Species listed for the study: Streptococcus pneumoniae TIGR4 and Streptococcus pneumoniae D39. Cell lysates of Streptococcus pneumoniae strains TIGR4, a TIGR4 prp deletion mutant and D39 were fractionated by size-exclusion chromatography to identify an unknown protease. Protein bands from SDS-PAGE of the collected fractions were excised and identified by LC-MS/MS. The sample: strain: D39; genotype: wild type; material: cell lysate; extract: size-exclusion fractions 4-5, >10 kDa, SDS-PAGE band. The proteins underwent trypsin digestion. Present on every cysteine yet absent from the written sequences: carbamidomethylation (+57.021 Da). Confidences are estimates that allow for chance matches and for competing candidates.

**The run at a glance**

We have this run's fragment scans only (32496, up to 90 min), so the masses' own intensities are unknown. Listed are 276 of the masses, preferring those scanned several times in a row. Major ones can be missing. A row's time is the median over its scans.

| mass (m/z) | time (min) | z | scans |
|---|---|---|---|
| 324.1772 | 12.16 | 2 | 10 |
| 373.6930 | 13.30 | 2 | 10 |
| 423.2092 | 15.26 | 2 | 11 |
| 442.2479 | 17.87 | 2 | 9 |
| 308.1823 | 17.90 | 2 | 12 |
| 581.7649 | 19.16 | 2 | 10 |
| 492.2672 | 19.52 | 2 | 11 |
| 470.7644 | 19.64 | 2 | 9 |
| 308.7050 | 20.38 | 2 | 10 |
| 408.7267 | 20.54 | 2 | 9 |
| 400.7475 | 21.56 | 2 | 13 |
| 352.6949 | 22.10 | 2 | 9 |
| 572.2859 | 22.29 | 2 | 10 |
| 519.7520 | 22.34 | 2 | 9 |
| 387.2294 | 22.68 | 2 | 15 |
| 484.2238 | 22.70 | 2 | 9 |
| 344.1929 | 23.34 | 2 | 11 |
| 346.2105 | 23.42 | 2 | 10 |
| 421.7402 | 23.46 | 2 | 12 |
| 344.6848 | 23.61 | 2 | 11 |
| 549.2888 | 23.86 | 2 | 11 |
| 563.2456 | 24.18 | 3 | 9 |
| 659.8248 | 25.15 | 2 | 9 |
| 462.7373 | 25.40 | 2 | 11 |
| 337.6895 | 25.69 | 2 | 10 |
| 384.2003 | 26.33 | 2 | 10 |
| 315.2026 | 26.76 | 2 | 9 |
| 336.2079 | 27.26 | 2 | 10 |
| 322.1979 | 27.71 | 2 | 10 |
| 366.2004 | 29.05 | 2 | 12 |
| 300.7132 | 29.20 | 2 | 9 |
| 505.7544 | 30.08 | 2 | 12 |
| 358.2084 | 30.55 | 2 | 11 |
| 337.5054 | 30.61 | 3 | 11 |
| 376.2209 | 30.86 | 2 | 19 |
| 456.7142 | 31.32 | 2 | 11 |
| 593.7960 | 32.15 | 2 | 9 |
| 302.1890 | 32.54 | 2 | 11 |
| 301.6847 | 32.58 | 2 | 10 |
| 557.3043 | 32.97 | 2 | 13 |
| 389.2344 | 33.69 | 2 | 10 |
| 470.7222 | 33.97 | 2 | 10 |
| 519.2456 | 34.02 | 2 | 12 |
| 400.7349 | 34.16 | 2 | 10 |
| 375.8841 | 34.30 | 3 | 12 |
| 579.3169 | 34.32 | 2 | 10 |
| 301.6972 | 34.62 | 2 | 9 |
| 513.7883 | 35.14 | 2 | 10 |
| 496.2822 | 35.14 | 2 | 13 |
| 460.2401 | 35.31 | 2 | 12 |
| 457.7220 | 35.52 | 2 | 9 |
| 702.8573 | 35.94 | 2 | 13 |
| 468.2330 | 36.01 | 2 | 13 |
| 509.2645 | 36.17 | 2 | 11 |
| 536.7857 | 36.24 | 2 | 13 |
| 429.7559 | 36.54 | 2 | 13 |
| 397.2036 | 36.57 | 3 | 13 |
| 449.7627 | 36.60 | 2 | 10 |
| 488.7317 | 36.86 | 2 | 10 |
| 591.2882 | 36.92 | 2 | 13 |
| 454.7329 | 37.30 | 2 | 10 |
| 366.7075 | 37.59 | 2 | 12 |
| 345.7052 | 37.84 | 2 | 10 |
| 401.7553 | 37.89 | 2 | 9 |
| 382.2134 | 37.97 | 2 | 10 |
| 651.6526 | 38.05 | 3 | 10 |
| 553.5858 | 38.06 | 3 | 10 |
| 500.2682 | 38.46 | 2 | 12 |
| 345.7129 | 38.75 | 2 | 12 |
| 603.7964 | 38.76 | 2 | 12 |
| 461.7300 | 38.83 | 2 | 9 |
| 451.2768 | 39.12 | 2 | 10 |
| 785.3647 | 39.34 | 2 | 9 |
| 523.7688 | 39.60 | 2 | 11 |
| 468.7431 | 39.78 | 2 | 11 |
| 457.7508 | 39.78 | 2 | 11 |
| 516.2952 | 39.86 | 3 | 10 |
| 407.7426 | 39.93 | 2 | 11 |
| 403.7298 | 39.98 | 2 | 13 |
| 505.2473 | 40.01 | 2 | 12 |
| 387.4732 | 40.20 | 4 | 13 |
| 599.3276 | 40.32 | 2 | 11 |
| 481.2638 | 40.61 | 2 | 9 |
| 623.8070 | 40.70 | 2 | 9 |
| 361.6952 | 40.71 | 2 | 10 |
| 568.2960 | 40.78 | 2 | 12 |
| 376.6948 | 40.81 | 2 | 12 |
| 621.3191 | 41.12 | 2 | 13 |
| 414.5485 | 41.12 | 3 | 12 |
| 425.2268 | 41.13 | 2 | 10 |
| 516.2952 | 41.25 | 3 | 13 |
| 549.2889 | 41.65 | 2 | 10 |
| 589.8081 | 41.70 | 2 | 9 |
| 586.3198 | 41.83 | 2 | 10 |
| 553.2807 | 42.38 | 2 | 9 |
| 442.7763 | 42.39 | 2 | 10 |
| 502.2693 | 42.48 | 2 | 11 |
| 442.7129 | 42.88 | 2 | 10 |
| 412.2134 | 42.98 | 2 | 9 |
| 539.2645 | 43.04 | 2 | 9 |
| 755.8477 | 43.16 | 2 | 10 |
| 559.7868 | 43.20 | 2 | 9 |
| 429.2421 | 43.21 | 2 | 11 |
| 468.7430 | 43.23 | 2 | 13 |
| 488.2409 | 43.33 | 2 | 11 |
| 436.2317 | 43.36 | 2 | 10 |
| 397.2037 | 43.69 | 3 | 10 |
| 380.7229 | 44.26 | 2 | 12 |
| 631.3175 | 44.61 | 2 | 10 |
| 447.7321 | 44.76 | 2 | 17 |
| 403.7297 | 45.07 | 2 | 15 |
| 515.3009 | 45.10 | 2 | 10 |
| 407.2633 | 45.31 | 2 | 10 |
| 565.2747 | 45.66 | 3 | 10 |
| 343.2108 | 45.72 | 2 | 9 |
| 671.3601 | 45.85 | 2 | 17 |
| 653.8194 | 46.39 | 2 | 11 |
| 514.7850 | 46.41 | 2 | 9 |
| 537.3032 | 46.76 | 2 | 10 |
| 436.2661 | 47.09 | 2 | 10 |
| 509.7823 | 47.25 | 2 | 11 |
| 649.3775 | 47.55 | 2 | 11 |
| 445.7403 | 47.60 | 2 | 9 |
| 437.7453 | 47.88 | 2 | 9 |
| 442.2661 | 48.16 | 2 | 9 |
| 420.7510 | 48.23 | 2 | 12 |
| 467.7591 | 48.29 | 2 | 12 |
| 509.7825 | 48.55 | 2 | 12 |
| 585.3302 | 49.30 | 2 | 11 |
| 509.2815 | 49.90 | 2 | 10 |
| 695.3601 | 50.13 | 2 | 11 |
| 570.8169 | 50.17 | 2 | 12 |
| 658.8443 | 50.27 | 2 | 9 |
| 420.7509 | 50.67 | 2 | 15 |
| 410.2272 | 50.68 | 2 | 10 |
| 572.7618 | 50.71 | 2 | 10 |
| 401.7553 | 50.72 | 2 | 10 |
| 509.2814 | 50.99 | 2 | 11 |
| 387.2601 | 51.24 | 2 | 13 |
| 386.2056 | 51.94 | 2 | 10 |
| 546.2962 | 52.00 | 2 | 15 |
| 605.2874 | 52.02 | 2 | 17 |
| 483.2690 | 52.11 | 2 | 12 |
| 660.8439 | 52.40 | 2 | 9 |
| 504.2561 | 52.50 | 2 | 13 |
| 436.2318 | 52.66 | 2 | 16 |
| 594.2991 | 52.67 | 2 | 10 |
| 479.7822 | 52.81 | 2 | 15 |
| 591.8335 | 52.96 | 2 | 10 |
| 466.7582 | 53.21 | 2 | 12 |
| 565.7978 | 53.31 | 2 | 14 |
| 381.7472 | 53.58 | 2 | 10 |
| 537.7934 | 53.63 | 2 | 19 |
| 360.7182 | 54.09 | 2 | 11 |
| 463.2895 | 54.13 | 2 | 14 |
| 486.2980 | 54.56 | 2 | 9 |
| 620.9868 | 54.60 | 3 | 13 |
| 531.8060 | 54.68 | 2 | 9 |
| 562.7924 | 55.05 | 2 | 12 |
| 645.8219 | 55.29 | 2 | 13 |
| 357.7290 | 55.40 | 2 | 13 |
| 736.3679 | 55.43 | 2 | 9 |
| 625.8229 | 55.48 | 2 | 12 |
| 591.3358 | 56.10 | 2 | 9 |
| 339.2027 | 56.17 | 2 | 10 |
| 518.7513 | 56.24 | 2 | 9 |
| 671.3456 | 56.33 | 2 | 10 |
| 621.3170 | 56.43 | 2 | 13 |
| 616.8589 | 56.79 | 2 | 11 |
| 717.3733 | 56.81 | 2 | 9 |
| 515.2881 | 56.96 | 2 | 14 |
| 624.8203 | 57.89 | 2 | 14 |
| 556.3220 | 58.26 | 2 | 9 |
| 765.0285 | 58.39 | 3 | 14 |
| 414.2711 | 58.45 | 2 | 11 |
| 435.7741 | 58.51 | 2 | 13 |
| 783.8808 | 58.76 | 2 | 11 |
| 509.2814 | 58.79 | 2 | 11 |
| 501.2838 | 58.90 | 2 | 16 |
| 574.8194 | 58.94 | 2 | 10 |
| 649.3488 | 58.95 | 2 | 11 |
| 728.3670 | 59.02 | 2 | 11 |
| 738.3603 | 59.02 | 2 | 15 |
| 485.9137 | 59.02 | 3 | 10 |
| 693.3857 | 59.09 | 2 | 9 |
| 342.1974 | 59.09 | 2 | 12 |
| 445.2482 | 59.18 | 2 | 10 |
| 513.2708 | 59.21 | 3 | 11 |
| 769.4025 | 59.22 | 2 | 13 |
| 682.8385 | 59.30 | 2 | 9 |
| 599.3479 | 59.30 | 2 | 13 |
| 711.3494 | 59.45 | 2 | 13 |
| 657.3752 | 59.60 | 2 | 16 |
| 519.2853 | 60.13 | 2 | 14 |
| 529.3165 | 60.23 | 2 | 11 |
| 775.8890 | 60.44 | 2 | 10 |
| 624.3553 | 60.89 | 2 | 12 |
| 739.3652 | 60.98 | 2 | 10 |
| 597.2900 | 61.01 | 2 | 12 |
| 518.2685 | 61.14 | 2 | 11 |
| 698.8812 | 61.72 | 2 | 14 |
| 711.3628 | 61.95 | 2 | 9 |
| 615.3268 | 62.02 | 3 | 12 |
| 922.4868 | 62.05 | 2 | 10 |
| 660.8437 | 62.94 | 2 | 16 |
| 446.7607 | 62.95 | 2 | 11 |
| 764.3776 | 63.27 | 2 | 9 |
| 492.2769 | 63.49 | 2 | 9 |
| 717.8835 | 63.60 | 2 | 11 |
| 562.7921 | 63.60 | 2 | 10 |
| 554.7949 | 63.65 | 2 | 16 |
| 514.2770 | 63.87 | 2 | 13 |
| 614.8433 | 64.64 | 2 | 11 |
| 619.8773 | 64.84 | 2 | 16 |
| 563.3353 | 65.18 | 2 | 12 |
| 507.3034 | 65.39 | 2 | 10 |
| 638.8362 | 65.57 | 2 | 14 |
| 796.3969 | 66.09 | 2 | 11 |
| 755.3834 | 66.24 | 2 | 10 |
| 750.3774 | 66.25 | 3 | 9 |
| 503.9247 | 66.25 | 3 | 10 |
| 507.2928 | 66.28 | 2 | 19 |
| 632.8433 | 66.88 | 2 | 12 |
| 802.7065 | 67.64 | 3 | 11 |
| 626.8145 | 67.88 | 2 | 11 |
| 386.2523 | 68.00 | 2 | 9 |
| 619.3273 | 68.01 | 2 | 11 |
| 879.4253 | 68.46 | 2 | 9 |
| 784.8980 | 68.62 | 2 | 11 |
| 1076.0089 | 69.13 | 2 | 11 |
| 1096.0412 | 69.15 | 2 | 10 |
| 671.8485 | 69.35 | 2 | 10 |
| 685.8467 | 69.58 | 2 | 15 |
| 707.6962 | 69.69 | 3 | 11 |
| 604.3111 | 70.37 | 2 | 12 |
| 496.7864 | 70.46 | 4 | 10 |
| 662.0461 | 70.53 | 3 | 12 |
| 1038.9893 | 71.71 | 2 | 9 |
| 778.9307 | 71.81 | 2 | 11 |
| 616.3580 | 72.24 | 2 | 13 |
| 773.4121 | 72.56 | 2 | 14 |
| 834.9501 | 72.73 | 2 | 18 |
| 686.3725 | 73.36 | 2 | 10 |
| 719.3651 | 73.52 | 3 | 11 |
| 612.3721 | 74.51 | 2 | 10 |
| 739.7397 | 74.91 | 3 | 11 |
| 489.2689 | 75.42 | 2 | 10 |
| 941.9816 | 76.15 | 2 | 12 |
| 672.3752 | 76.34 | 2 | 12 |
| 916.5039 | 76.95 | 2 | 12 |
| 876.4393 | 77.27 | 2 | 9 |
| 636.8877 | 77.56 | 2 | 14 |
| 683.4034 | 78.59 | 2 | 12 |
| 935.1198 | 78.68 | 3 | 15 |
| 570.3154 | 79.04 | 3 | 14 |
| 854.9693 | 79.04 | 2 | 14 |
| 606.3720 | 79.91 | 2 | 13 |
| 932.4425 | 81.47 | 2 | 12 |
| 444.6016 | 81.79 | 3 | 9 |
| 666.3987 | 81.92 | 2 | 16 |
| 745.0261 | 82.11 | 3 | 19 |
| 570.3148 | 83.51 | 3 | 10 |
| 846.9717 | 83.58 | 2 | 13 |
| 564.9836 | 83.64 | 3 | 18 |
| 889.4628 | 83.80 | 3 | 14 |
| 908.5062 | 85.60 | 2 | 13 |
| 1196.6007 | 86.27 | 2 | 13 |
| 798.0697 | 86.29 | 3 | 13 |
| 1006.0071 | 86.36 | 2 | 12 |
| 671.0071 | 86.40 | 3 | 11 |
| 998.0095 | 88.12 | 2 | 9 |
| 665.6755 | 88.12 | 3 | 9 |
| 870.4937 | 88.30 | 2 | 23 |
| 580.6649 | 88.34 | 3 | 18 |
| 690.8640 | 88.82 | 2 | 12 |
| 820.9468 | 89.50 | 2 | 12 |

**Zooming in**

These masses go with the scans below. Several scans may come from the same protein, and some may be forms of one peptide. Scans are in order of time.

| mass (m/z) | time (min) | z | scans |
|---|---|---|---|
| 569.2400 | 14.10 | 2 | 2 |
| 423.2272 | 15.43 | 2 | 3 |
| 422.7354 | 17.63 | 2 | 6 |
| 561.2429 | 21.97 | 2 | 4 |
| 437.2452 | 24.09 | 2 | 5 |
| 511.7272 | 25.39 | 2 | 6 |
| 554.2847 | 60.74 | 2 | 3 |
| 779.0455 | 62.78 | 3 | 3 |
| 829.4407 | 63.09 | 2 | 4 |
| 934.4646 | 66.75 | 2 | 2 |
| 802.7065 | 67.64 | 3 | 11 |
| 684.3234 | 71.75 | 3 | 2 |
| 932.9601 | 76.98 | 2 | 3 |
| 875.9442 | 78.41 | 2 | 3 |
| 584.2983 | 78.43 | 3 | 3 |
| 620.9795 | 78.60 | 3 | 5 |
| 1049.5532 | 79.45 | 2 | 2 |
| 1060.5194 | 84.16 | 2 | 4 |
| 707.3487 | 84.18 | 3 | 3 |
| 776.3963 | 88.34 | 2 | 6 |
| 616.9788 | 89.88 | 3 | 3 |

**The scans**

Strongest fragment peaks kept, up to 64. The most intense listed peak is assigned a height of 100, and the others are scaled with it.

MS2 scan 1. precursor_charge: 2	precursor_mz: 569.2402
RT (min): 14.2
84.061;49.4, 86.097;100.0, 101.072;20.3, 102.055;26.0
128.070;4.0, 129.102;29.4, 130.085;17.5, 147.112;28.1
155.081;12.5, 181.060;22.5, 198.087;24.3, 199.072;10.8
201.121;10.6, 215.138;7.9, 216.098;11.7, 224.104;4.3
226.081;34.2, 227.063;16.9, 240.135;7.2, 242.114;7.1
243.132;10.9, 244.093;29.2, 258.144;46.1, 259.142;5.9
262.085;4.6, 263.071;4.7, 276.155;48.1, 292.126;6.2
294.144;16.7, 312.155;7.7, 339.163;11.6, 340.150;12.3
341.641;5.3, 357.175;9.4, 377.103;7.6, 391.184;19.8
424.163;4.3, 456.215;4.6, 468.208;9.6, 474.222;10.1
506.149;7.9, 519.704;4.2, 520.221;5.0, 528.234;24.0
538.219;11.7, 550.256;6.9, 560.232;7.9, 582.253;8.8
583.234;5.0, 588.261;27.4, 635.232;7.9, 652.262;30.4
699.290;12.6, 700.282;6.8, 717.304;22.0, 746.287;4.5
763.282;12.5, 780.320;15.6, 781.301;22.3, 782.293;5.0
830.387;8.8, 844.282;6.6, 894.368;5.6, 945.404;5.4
Fragment ions:
y1	147.11
y2	276.16
y3	391.18
y4	538.22
y5	652.26
y6	781.30
b2	244.09
b3	357.18
y1-H2O	129.10
y1-NH3	130.09
y2-H2O	258.14
y4-CH4SO	474.22
y5-CH4SO	588.26
y5-NH3	635.23
y6-CH4SO	717.30
y7-CH4SO	830.39
b2-H2O	226.08
b2-NH3	227.06
b3-H2O	339.16
b3-NH3	340.15
b4-H2O	468.21
b5-H2O	582.25
b5-NH3	583.23
a1	101.07
a2	216.10
p-H2O++	560.23
internal LE-CO	215.14
internal LE	243.13
internal NM(+15.99)	262.09
internal M(+15.99)D	263.07
imm L/I	86.10
imm E	102.06
Interpretation: QDLENM(+15.99)DEK, 99%
Source protein: Phosphoglucomutase (pgm, A0A0H2ZN08)

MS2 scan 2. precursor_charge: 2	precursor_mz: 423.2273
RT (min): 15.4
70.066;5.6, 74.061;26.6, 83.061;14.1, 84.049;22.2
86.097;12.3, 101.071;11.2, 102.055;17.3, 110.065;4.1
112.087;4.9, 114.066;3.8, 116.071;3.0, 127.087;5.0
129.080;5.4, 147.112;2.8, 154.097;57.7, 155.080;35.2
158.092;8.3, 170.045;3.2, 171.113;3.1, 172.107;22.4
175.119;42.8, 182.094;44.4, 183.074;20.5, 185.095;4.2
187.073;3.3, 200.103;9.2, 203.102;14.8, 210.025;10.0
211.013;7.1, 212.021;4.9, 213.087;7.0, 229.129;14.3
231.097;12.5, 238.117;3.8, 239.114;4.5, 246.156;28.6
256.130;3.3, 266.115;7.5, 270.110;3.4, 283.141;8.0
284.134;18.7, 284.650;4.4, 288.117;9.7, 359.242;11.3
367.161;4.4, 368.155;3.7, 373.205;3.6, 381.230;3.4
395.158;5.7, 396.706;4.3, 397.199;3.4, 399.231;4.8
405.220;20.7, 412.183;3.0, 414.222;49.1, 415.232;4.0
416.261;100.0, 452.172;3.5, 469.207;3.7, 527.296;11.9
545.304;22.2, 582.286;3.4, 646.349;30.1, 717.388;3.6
Fragment ions:
y1	175.12
y2	246.16
y3	359.24
y4	416.26
y5	545.30
y6	646.35
y7	717.39
b2	200.10
y1-NH3	158.09
y2-NH3	229.13
y4-NH3	399.23
y5-H2O	527.30
b2-H2O	182.09
b2-NH3	183.07
b3-H2O	283.14
b4-H2O	412.18
b5-H2O	469.21
b6-H2O	582.29
a1	101.07
a2	172.11
p-H2O++	414.22
internal GL	171.11
internal EG	187.07
internal TE-CO	203.10
internal TE-H2O	213.09
internal TE	231.10
internal TEG-H2O	270.11
internal TEG	288.12
imm T	74.06
imm L/I	86.10
imm E	102.06
imm R-NH3	112.09
Interpretation: QATEGLAR, 99%
Source protein: Phosphoglucomutase (pgm, A0A0H2ZN08)

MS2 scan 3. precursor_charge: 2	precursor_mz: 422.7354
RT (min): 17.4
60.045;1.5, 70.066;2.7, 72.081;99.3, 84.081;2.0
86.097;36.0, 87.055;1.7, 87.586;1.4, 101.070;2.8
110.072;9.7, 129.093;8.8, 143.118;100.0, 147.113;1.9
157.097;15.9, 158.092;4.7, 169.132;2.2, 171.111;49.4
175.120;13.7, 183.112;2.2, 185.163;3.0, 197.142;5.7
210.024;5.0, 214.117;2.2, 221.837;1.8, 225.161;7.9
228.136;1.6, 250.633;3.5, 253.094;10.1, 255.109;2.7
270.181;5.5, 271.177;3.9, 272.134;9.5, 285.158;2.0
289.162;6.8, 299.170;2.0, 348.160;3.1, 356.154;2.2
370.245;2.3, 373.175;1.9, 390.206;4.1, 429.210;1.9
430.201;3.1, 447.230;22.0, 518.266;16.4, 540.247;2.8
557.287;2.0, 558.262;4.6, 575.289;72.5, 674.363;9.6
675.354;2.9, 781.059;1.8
Fragment ions:
y1	175.12
y2	289.16
y3	390.21
y4	447.23
y5	518.27
y6	575.29
y7	674.36
b2	171.11
b3	270.18
y1-NH3	158.09
y2-NH3	272.13
y4-NH3	430.20
y5-H2O++	250.63
y6-H2O	557.29
y6-NH3	558.26
a2	143.12
internal VG	157.10
imm V	72.08
imm L/I	86.10
imm N	87.06
Interpretation: GLVGAGTNR, 99%
Source protein: Phosphoglucomutase (pgm, A0A0H2ZN08)

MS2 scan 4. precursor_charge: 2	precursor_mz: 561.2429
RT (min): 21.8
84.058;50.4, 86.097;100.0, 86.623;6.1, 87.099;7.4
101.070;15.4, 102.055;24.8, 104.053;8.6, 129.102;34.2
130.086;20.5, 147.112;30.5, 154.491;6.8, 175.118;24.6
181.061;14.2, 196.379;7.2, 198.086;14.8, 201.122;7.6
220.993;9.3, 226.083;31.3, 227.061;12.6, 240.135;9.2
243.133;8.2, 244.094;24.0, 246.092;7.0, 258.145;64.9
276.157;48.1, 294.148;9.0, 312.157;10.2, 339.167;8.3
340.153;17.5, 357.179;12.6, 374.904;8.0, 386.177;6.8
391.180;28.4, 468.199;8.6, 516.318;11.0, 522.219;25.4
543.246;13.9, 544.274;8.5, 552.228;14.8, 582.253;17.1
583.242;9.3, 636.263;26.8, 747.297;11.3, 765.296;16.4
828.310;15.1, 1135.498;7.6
Relative to scan 1, the neutral mass is about 15.99 Da lighter. Shared peaks include scan 1's b2, b3, y1, y2 and y3. Moved by the same mass: that scan's y4 to 522.22, y5 to 636.26, y6 to 765.30.
Fragment ions:
y1	147.11
y2	276.16
y3	391.18
y4	522.22
y5	636.26
y6	765.30
b2	244.09
b3	357.18
y1-H2O	129.10
y1-NH3	130.09
y2-H2O	258.15
y6-H2O	747.30
b2-H2O	226.08
b3-H2O	339.17
b3-NH3	340.15
b5-H2O	582.25
b5-NH3	583.24
b7-H2O	828.31
a1	101.07
p-H2O++	552.23
internal LE	243.13
imm L/I	86.10
imm E	102.06
imm M	104.05
imm L/I isotope	87.10
Interpretation: QDLENMDEK, 99%
Source protein: Phosphoglucomutase (pgm, A0A0H2ZN08)

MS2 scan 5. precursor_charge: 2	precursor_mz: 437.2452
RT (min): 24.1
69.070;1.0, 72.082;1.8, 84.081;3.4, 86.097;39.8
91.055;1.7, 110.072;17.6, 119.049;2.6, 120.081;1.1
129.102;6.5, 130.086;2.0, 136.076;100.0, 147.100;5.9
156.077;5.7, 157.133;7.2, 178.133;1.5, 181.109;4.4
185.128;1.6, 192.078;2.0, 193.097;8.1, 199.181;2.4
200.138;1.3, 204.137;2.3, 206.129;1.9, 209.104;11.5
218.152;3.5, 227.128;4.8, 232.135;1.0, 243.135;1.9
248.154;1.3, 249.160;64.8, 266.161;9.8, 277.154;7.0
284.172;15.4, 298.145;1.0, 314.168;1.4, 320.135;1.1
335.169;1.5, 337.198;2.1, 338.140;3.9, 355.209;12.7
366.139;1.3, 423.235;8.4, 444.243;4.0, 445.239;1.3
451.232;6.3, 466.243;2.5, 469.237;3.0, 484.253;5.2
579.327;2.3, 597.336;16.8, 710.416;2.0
Fragment ions:
y2	284.17
y3	355.21
y4	484.25
y5	597.34
y6	710.42
b2	277.15
y1-H2O	129.10
y1-NH3	130.09
y2-H2O	266.16
y3-H2O	337.20
y4-H2O	466.24
y5-H2O	579.33
a2	249.16
internal AH-CO	181.11
internal AH	209.10
internal LE	243.14
internal LEA	314.17
internal LEAH	451.23
imm K-NH3	84.08
imm L/I	86.10
imm H	110.07
imm Y	136.08
Interpretation: YILEAHK, 99%
Source protein: Phosphoglucomutase (pgm, A0A0H2ZN08)

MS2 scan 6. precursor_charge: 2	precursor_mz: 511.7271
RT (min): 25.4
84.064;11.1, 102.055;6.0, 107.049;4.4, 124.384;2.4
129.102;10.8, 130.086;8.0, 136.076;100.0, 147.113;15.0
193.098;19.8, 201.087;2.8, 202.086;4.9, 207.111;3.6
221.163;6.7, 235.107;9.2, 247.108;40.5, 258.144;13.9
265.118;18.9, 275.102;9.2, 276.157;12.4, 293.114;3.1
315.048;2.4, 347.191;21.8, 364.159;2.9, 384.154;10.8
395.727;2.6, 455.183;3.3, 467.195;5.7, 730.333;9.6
Fragment ions:
y1	147.11
y2	276.16
y3	347.19
y6	730.33
b2	293.11
y1-H2O	129.10
y1-NH3	130.09
y2-H2O	258.14
b2-H2O	275.10
a1	102.06
a2	265.12
internal AE	201.09
internal YA-CO	207.11
internal YA	235.11
internal YGY	384.15
imm Y	136.08
Interpretation: EYGYYAEK, 95%
Source protein: Phosphoglucomutase (pgm, A0A0H2ZN08)

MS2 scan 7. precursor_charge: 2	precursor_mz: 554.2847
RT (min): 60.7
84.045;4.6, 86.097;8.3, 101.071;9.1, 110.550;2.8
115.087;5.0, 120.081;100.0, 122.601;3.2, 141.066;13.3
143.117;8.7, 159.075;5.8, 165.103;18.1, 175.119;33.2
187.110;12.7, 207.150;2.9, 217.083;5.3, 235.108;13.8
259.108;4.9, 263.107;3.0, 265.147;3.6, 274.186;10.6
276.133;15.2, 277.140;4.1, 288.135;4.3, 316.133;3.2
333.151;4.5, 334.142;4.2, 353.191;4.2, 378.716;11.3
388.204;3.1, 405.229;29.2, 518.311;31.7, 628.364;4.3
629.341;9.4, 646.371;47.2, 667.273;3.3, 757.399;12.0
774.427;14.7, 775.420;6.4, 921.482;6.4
Fragment ions:
y1	175.12
y2	274.19
y3	405.23
y4	518.31
y5	646.37
y6	774.43
b3	334.14
y3-NH3	388.20
y5-NH3	629.34
y6-NH3	757.40
b3-H2O	316.13
a2	159.08
internal FQ	276.13
imm Q-NH3	84.05
imm L/I	86.10
imm Q	101.07
imm F	120.08
Interpretation: ADFQQIMVR, 99%
Source protein: ABC transporter, substrate-binding protein (SPD_0150, A0A0H2ZR50)

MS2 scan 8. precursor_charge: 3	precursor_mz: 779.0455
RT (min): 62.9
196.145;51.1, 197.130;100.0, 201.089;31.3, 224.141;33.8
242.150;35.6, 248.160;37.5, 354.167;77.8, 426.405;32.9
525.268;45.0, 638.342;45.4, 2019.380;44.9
Fragment ions:
y2	248.16
y4	525.27
y5	638.34
b2	242.15
b2-H2O	224.14
b3-NH3	354.17
internal EA	201.09
Interpretation: QLEAYNAEHTDNPTILNYTK, 60%
Source protein: ABC transporter, substrate-binding protein (SPD_0150, A0A0H2ZR50), if the peptide is right

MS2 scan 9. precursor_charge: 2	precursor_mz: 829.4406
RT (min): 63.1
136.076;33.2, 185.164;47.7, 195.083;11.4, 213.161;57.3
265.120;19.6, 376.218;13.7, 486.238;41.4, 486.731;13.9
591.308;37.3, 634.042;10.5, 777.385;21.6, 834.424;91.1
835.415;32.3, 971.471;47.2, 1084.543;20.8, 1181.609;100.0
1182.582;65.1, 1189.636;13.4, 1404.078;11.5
Fragment ions:
y7	777.39
y8	834.42
y9	971.47
y9++	486.24
y10	1084.54
y11	1181.61
y11++	591.31
b2	213.16
b3	376.22
a2	185.16
internal YT	265.12
imm Y	136.08
Interpretation: IVYTPLHGTGEMLAR, 99%
Source protein: Phosphoglucomutase (pgm, A0A0H2ZN08)

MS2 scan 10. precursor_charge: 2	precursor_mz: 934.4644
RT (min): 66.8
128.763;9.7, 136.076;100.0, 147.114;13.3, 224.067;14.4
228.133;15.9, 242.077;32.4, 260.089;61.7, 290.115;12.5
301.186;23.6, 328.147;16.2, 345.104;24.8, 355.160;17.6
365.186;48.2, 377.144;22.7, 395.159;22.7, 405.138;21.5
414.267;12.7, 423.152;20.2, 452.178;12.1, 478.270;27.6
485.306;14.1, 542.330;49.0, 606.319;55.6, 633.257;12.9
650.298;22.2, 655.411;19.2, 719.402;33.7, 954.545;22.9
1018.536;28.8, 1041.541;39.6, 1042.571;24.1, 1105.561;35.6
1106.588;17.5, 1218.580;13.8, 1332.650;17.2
Fragment ions:
y1	147.11
y3	365.19
y4	478.27
y6	606.32
y7	719.40
y10	1018.54
y11	1105.56
b3	260.09
b4	423.15
y3-CH4SO	301.19
y5-CH4SO	485.31
y6-CH4SO	542.33
y7-CH4SO	655.41
b3-H2O	242.08
b4-H2O	405.14
b6-NH3	633.26
a4	395.16
internal LN	228.13
imm Y	136.08
Interpretation: DGSYLNLSGNQIGAIM(+15.99)AK, 99%
Source protein: Phosphoglucomutase (pgm, A0A0H2ZN08)

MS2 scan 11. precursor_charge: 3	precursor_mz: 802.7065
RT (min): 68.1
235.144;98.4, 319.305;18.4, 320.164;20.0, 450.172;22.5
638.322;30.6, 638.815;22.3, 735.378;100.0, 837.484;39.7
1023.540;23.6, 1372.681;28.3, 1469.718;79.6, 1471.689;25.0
Fragment ions:
y7	837.48
y9	1023.54
y11++	638.32
y12	1372.68
y13	1469.72
y13++	735.38
b3	320.16
a2	235.14
Interpretation: VYGEDGGQMPPHDADALTTYIR, 90%
Source protein: Phosphoglucomutase (pgm, A0A0H2ZN08)

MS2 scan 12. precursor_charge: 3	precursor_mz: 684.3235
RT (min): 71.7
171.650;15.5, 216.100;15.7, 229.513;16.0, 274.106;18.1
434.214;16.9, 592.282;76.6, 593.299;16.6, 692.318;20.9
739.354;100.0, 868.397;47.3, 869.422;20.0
Fragment ions:
y4	434.21
y6	592.28
y7	739.35
y8	868.40
b6	692.32
Interpretation: TKEDAFYTNLEFGTAGMR, 90%
Source protein: Phosphoglucomutase (pgm, A0A0H2ZN08)

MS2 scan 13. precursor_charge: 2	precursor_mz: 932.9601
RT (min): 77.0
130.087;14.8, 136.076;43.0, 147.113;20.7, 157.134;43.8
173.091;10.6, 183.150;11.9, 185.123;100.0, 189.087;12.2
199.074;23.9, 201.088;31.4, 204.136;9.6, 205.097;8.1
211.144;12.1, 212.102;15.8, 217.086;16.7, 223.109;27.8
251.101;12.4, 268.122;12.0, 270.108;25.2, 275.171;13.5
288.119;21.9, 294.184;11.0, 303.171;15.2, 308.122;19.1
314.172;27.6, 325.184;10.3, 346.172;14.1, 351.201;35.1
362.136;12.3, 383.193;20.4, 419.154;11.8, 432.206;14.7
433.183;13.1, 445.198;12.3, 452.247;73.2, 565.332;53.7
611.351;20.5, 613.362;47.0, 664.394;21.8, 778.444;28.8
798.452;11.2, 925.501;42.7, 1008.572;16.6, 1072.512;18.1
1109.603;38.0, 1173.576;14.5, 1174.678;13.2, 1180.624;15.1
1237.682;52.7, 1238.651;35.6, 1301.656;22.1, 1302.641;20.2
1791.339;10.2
Fragment ions:
y1	147.11
y2	294.18
y3	351.20
y4	452.25
y5	565.33
y6	664.39
y7	778.44
y8	925.50
y10	1173.58
y12	1301.66
b3	314.17
y1-NH3	130.09
y11-CH4SO	1180.62
b4-H2O	383.19
a2	157.13
internal AES-H2O	270.11
internal AES	288.12
internal SYG	308.12
imm Y	136.08
Interpretation: IAESYGATM(+15.99)FNVLTGFK, 99%
Source protein: Phosphoglucomutase (pgm, A0A0H2ZN08)

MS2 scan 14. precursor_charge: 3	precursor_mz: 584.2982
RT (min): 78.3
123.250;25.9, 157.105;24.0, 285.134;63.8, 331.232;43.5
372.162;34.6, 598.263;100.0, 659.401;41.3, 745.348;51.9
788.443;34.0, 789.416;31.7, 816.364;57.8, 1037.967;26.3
Fragment ions:
y3	331.23
y7	659.40
y8	788.44
b2	285.13
b3	372.16
b5	598.26
b7	816.36
Interpretation: HFSPEFAFESAAVLAK, 90%
Source protein: Phosphoglucomutase (pgm, A0A0H2ZN08)

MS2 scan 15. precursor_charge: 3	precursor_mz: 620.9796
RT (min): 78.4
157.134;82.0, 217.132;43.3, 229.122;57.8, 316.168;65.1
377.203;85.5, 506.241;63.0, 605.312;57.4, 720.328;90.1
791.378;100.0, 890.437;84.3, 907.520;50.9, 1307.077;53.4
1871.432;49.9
Fragment ions:
y3	377.20
y4	506.24
y5	605.31
y6	720.33
y7	791.38
y8	890.44
a2	157.13
Interpretation: AIENPFAVEVADVETEK, 90%
Source protein: Phosphoglucomutase (pgm, A0A0H2ZN08)

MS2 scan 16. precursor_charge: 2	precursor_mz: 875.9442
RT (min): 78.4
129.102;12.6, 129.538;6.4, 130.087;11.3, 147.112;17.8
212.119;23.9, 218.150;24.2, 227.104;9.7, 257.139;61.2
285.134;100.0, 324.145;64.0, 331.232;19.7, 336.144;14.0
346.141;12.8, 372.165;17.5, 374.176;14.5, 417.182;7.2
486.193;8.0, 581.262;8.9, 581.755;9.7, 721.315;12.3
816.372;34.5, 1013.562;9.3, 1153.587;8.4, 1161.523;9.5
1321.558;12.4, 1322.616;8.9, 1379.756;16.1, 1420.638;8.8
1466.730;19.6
The same neutral mass as scan 14, in a different charge state and at about the same time. The peaks in common include that scan's b2, b3, b7 and y3.
Fragment ions:
y1	147.11
y2	218.15
y3	331.23
y14	1466.73
b2	285.13
b3	372.17
b7	816.37
b13	1420.64
y1-H2O	129.10
y1-NH3	130.09
b10-H2O	1161.52
b10-H2O++	581.26
a2	257.14
internal PEFAFE	721.32
Interpretation: HFSPEFAFESAAVLAK, 90%
Source protein: Phosphoglucomutase (pgm, A0A0H2ZN08)

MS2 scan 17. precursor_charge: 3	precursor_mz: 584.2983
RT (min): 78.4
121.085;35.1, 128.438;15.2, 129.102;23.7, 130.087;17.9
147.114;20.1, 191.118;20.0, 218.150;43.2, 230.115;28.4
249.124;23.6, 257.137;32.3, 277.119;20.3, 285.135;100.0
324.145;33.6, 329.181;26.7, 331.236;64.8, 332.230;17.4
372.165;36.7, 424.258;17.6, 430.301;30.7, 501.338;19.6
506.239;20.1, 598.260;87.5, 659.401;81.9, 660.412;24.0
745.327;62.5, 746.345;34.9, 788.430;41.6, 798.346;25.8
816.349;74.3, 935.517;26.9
Same precursor as scan 14 and at about the same time. Shared peaks include scan 14's b2, b3, b5, y3 and y7.
Fragment ions:
y1	147.11
y2	218.15
y3	331.24
y4	430.30
y5	501.34
y7	659.40
y9	935.52
b2	285.14
b3	372.17
b5	598.26
b6	745.33
y1-H2O	129.10
y1-NH3	130.09
b7-H2O	798.35
a2	257.14
internal EF-CO	249.12
internal EF	277.12
internal SAAV	329.18
Interpretation: HFSPEFAFESAAVLAK, 99%
Source protein: Phosphoglucomutase (pgm, A0A0H2ZN08)

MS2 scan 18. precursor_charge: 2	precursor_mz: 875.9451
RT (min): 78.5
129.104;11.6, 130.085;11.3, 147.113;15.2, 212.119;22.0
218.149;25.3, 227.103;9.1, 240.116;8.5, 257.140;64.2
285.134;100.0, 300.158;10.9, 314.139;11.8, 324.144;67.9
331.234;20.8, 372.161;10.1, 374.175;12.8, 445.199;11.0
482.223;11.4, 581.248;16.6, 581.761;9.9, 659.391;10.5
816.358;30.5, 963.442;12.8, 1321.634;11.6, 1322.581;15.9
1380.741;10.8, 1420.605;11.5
Same precursor as scan 16 and at about the same time. Recurring here: scan 16's b2, b3, b7, y1, y2 and y3.
Fragment ions:
y1	147.11
y2	218.15
y3	331.23
b2	285.13
b3	372.16
b7	816.36
b8	963.44
b8++	482.22
y1-H2O	129.10
y1-NH3	130.09
b10-H2O++	581.25
a2	257.14
internal PE	227.10
Interpretation: HFSPEFAFESAAVLAK, 90%
Source protein: Phosphoglucomutase (pgm, A0A0H2ZN08)

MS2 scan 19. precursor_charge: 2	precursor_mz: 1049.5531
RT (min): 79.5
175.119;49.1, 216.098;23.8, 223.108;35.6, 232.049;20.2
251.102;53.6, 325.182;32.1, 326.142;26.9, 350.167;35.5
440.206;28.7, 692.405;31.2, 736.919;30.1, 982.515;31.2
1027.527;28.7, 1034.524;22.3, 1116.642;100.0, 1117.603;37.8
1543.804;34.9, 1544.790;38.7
Fragment ions:
y1	175.12
y6	692.41
y13++	736.92
b2	251.10
b3	350.17
b8	982.52
a2	223.11
Interpretation: SYVFESLRPTPELSFAVR, 90%
Source protein: Phosphoglucomutase (pgm, A0A0H2ZN08)

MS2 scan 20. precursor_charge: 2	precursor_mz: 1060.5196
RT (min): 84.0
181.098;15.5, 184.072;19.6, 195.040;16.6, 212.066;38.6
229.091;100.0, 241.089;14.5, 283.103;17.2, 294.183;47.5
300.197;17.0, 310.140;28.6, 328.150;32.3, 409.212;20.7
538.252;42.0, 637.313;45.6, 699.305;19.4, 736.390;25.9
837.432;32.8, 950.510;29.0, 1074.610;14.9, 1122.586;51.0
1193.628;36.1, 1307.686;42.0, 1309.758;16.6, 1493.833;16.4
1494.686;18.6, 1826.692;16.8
Fragment ions:
y2	294.18
y3	409.21
y4	538.25
y5	637.31
y6	736.39
y7	837.43
y8	950.51
y10	1122.59
y11	1193.63
y12	1307.69
b2	229.09
b2-NH3	212.07
b3-NH3	283.10
internal PTE-H2O	310.14
internal PTE	328.15
internal PTEWNA	699.31
Interpretation: NNAPTEWNATAITVVEDFK, 99%
Source protein: Phosphoglucomutase (pgm, A0A0H2ZN08)

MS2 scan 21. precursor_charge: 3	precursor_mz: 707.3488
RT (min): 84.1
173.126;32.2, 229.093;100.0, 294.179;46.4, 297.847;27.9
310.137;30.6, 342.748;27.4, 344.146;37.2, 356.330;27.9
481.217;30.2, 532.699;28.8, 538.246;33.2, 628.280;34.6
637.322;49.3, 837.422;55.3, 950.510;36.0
Same neutral mass as scan 20, in a different charge state and at about the same time. Shared peaks include scan 20's b2, y2, y4, y5, y7 and y8.
Fragment ions:
y2	294.18
y4	538.25
y5	637.32
y7	837.42
y8	950.51
b2	229.09
Interpretation: NNAPTEWNATAITVVEDFK, 90%
Source protein: Phosphoglucomutase (pgm, A0A0H2ZN08)

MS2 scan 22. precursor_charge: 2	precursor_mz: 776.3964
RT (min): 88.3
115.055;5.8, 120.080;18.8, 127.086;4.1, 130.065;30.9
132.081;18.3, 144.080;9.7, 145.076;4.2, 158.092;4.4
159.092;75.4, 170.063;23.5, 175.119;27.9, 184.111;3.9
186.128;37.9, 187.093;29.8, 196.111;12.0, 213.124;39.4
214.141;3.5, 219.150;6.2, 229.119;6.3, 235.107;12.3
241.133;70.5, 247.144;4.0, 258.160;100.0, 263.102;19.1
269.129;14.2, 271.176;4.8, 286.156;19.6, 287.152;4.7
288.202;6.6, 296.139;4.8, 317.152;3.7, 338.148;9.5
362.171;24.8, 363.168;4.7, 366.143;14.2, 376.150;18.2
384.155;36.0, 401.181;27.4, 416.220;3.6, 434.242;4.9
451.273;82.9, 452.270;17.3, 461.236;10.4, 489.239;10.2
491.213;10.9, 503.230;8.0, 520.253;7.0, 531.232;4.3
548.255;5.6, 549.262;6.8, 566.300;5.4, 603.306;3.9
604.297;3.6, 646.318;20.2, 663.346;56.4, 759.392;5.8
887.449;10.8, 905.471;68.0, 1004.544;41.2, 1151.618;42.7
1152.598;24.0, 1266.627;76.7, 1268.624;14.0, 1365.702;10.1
Fragment ions:
y1	175.12
y2	288.20
y3	451.27
y4	566.30
y5	663.35
y7	905.47
y8	1004.54
y9	1151.62
y10	1266.63
y11	1365.70
b2	286.16
b3	401.18
b4	548.26
y1-NH3	158.09
y2-NH3	271.18
y3-NH3	434.24
y4-NH3	549.26
y5-NH3	646.32
y6-NH3	759.39
y7-H2O	887.45
a2	258.16
a4	520.25
internal FV-CO	219.15
internal VE	229.12
internal DF-CO	235.11
internal FV	247.14
internal DF	263.10
internal VDF	362.17
internal PDY	376.15
internal VDFV	461.24
internal DFVE	491.21
imm F	120.08
imm W	159.09
Interpretation: WVDFVELPDYLR, 99%
Source protein: Phosphoglucomutase (pgm, A0A0H2ZN08)

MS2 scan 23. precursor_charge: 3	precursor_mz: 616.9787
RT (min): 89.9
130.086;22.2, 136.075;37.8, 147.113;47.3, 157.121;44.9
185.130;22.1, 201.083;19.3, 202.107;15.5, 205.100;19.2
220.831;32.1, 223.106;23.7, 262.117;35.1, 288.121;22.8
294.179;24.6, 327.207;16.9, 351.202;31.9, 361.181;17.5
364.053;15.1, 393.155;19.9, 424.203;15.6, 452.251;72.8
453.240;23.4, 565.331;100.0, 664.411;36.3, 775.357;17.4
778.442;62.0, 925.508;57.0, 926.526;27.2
Against scan 13, the neutral mass is about 15.99 Da lighter. Shared peaks include scan 13's y1, y2, y3, y4, y5, y7 and y8.
Fragment ions:
y1	147.11
y2	294.18
y3	351.20
y4	452.25
y5	565.33
y6	664.41
y7	778.44
y8	925.51
b2	185.13
y1-NH3	130.09
b8-H2O	775.36
internal FN	262.12
internal AES	288.12
internal MFN	393.16
imm Y	136.08
Interpretation: IAESYGATMFNVLTGFK, 99%
Source protein: Phosphoglucomutase (pgm, A0A0H2ZN08)

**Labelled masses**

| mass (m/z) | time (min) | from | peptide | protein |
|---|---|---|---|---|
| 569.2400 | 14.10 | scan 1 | QDLENM(+15.99)DEK | pgm |
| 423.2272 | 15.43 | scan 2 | QATEGLAR | pgm |
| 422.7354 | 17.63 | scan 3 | GLVGAGTNR | pgm |
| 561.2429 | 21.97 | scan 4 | QDLENMDEK | pgm |
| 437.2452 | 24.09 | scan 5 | YILEAHK | pgm |
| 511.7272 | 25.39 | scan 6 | EYGYYAEK | pgm |
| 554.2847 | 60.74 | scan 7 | ADFQQIMVR | ABC transporter, substrate-binding protein (A0A0H2ZR50) |
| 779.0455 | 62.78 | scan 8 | QLEAYNAEHTDNPTILNYTK (uncertain) | ABC transporter, substrate-binding protein (A0A0H2ZR50), if the peptide is right |
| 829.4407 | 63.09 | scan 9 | IVYTPLHGTGEMLAR | pgm |
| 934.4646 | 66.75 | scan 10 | DGSYLNLSGNQIGAIM(+15.99)AK | pgm |
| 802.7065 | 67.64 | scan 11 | VYGEDGGQMPPHDADALTTYIR | pgm |
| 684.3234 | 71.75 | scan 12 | TKEDAFYTNLEFGTAGMR | pgm |
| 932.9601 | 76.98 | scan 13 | IAESYGATM(+15.99)FNVLTGFK | pgm |
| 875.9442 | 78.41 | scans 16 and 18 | HFSPEFAFESAAVLAK | pgm |
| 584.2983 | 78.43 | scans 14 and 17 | HFSPEFAFESAAVLAK | pgm |
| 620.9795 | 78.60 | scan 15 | AIENPFAVEVADVETEK | pgm |
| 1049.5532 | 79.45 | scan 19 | SYVFESLRPTPELSFAVR | pgm |
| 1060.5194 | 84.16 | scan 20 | NNAPTEWNATAITVVEDFK | pgm |
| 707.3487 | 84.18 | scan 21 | NNAPTEWNATAITVVEDFK | pgm |
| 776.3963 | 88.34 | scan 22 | WVDFVELPDYLR | pgm |
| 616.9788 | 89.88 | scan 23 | IAESYGATMFNVLTGFK | pgm |

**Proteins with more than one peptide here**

- Scans 1, 2, 3, 4, 5, 6, 9, 10, 11, 12, 13, 14, 15, 16, 17, 18, 19, 20, 21, 22 and 23: 15 peptides of Phosphoglucomutase (pgm, A0A0H2ZN08). These scans cover residues 10-57, 65-72, 94-109, 114-131, 155-193, 232-246, 317-341, 365-381, 450-457 and 481-499 of its 572 residues.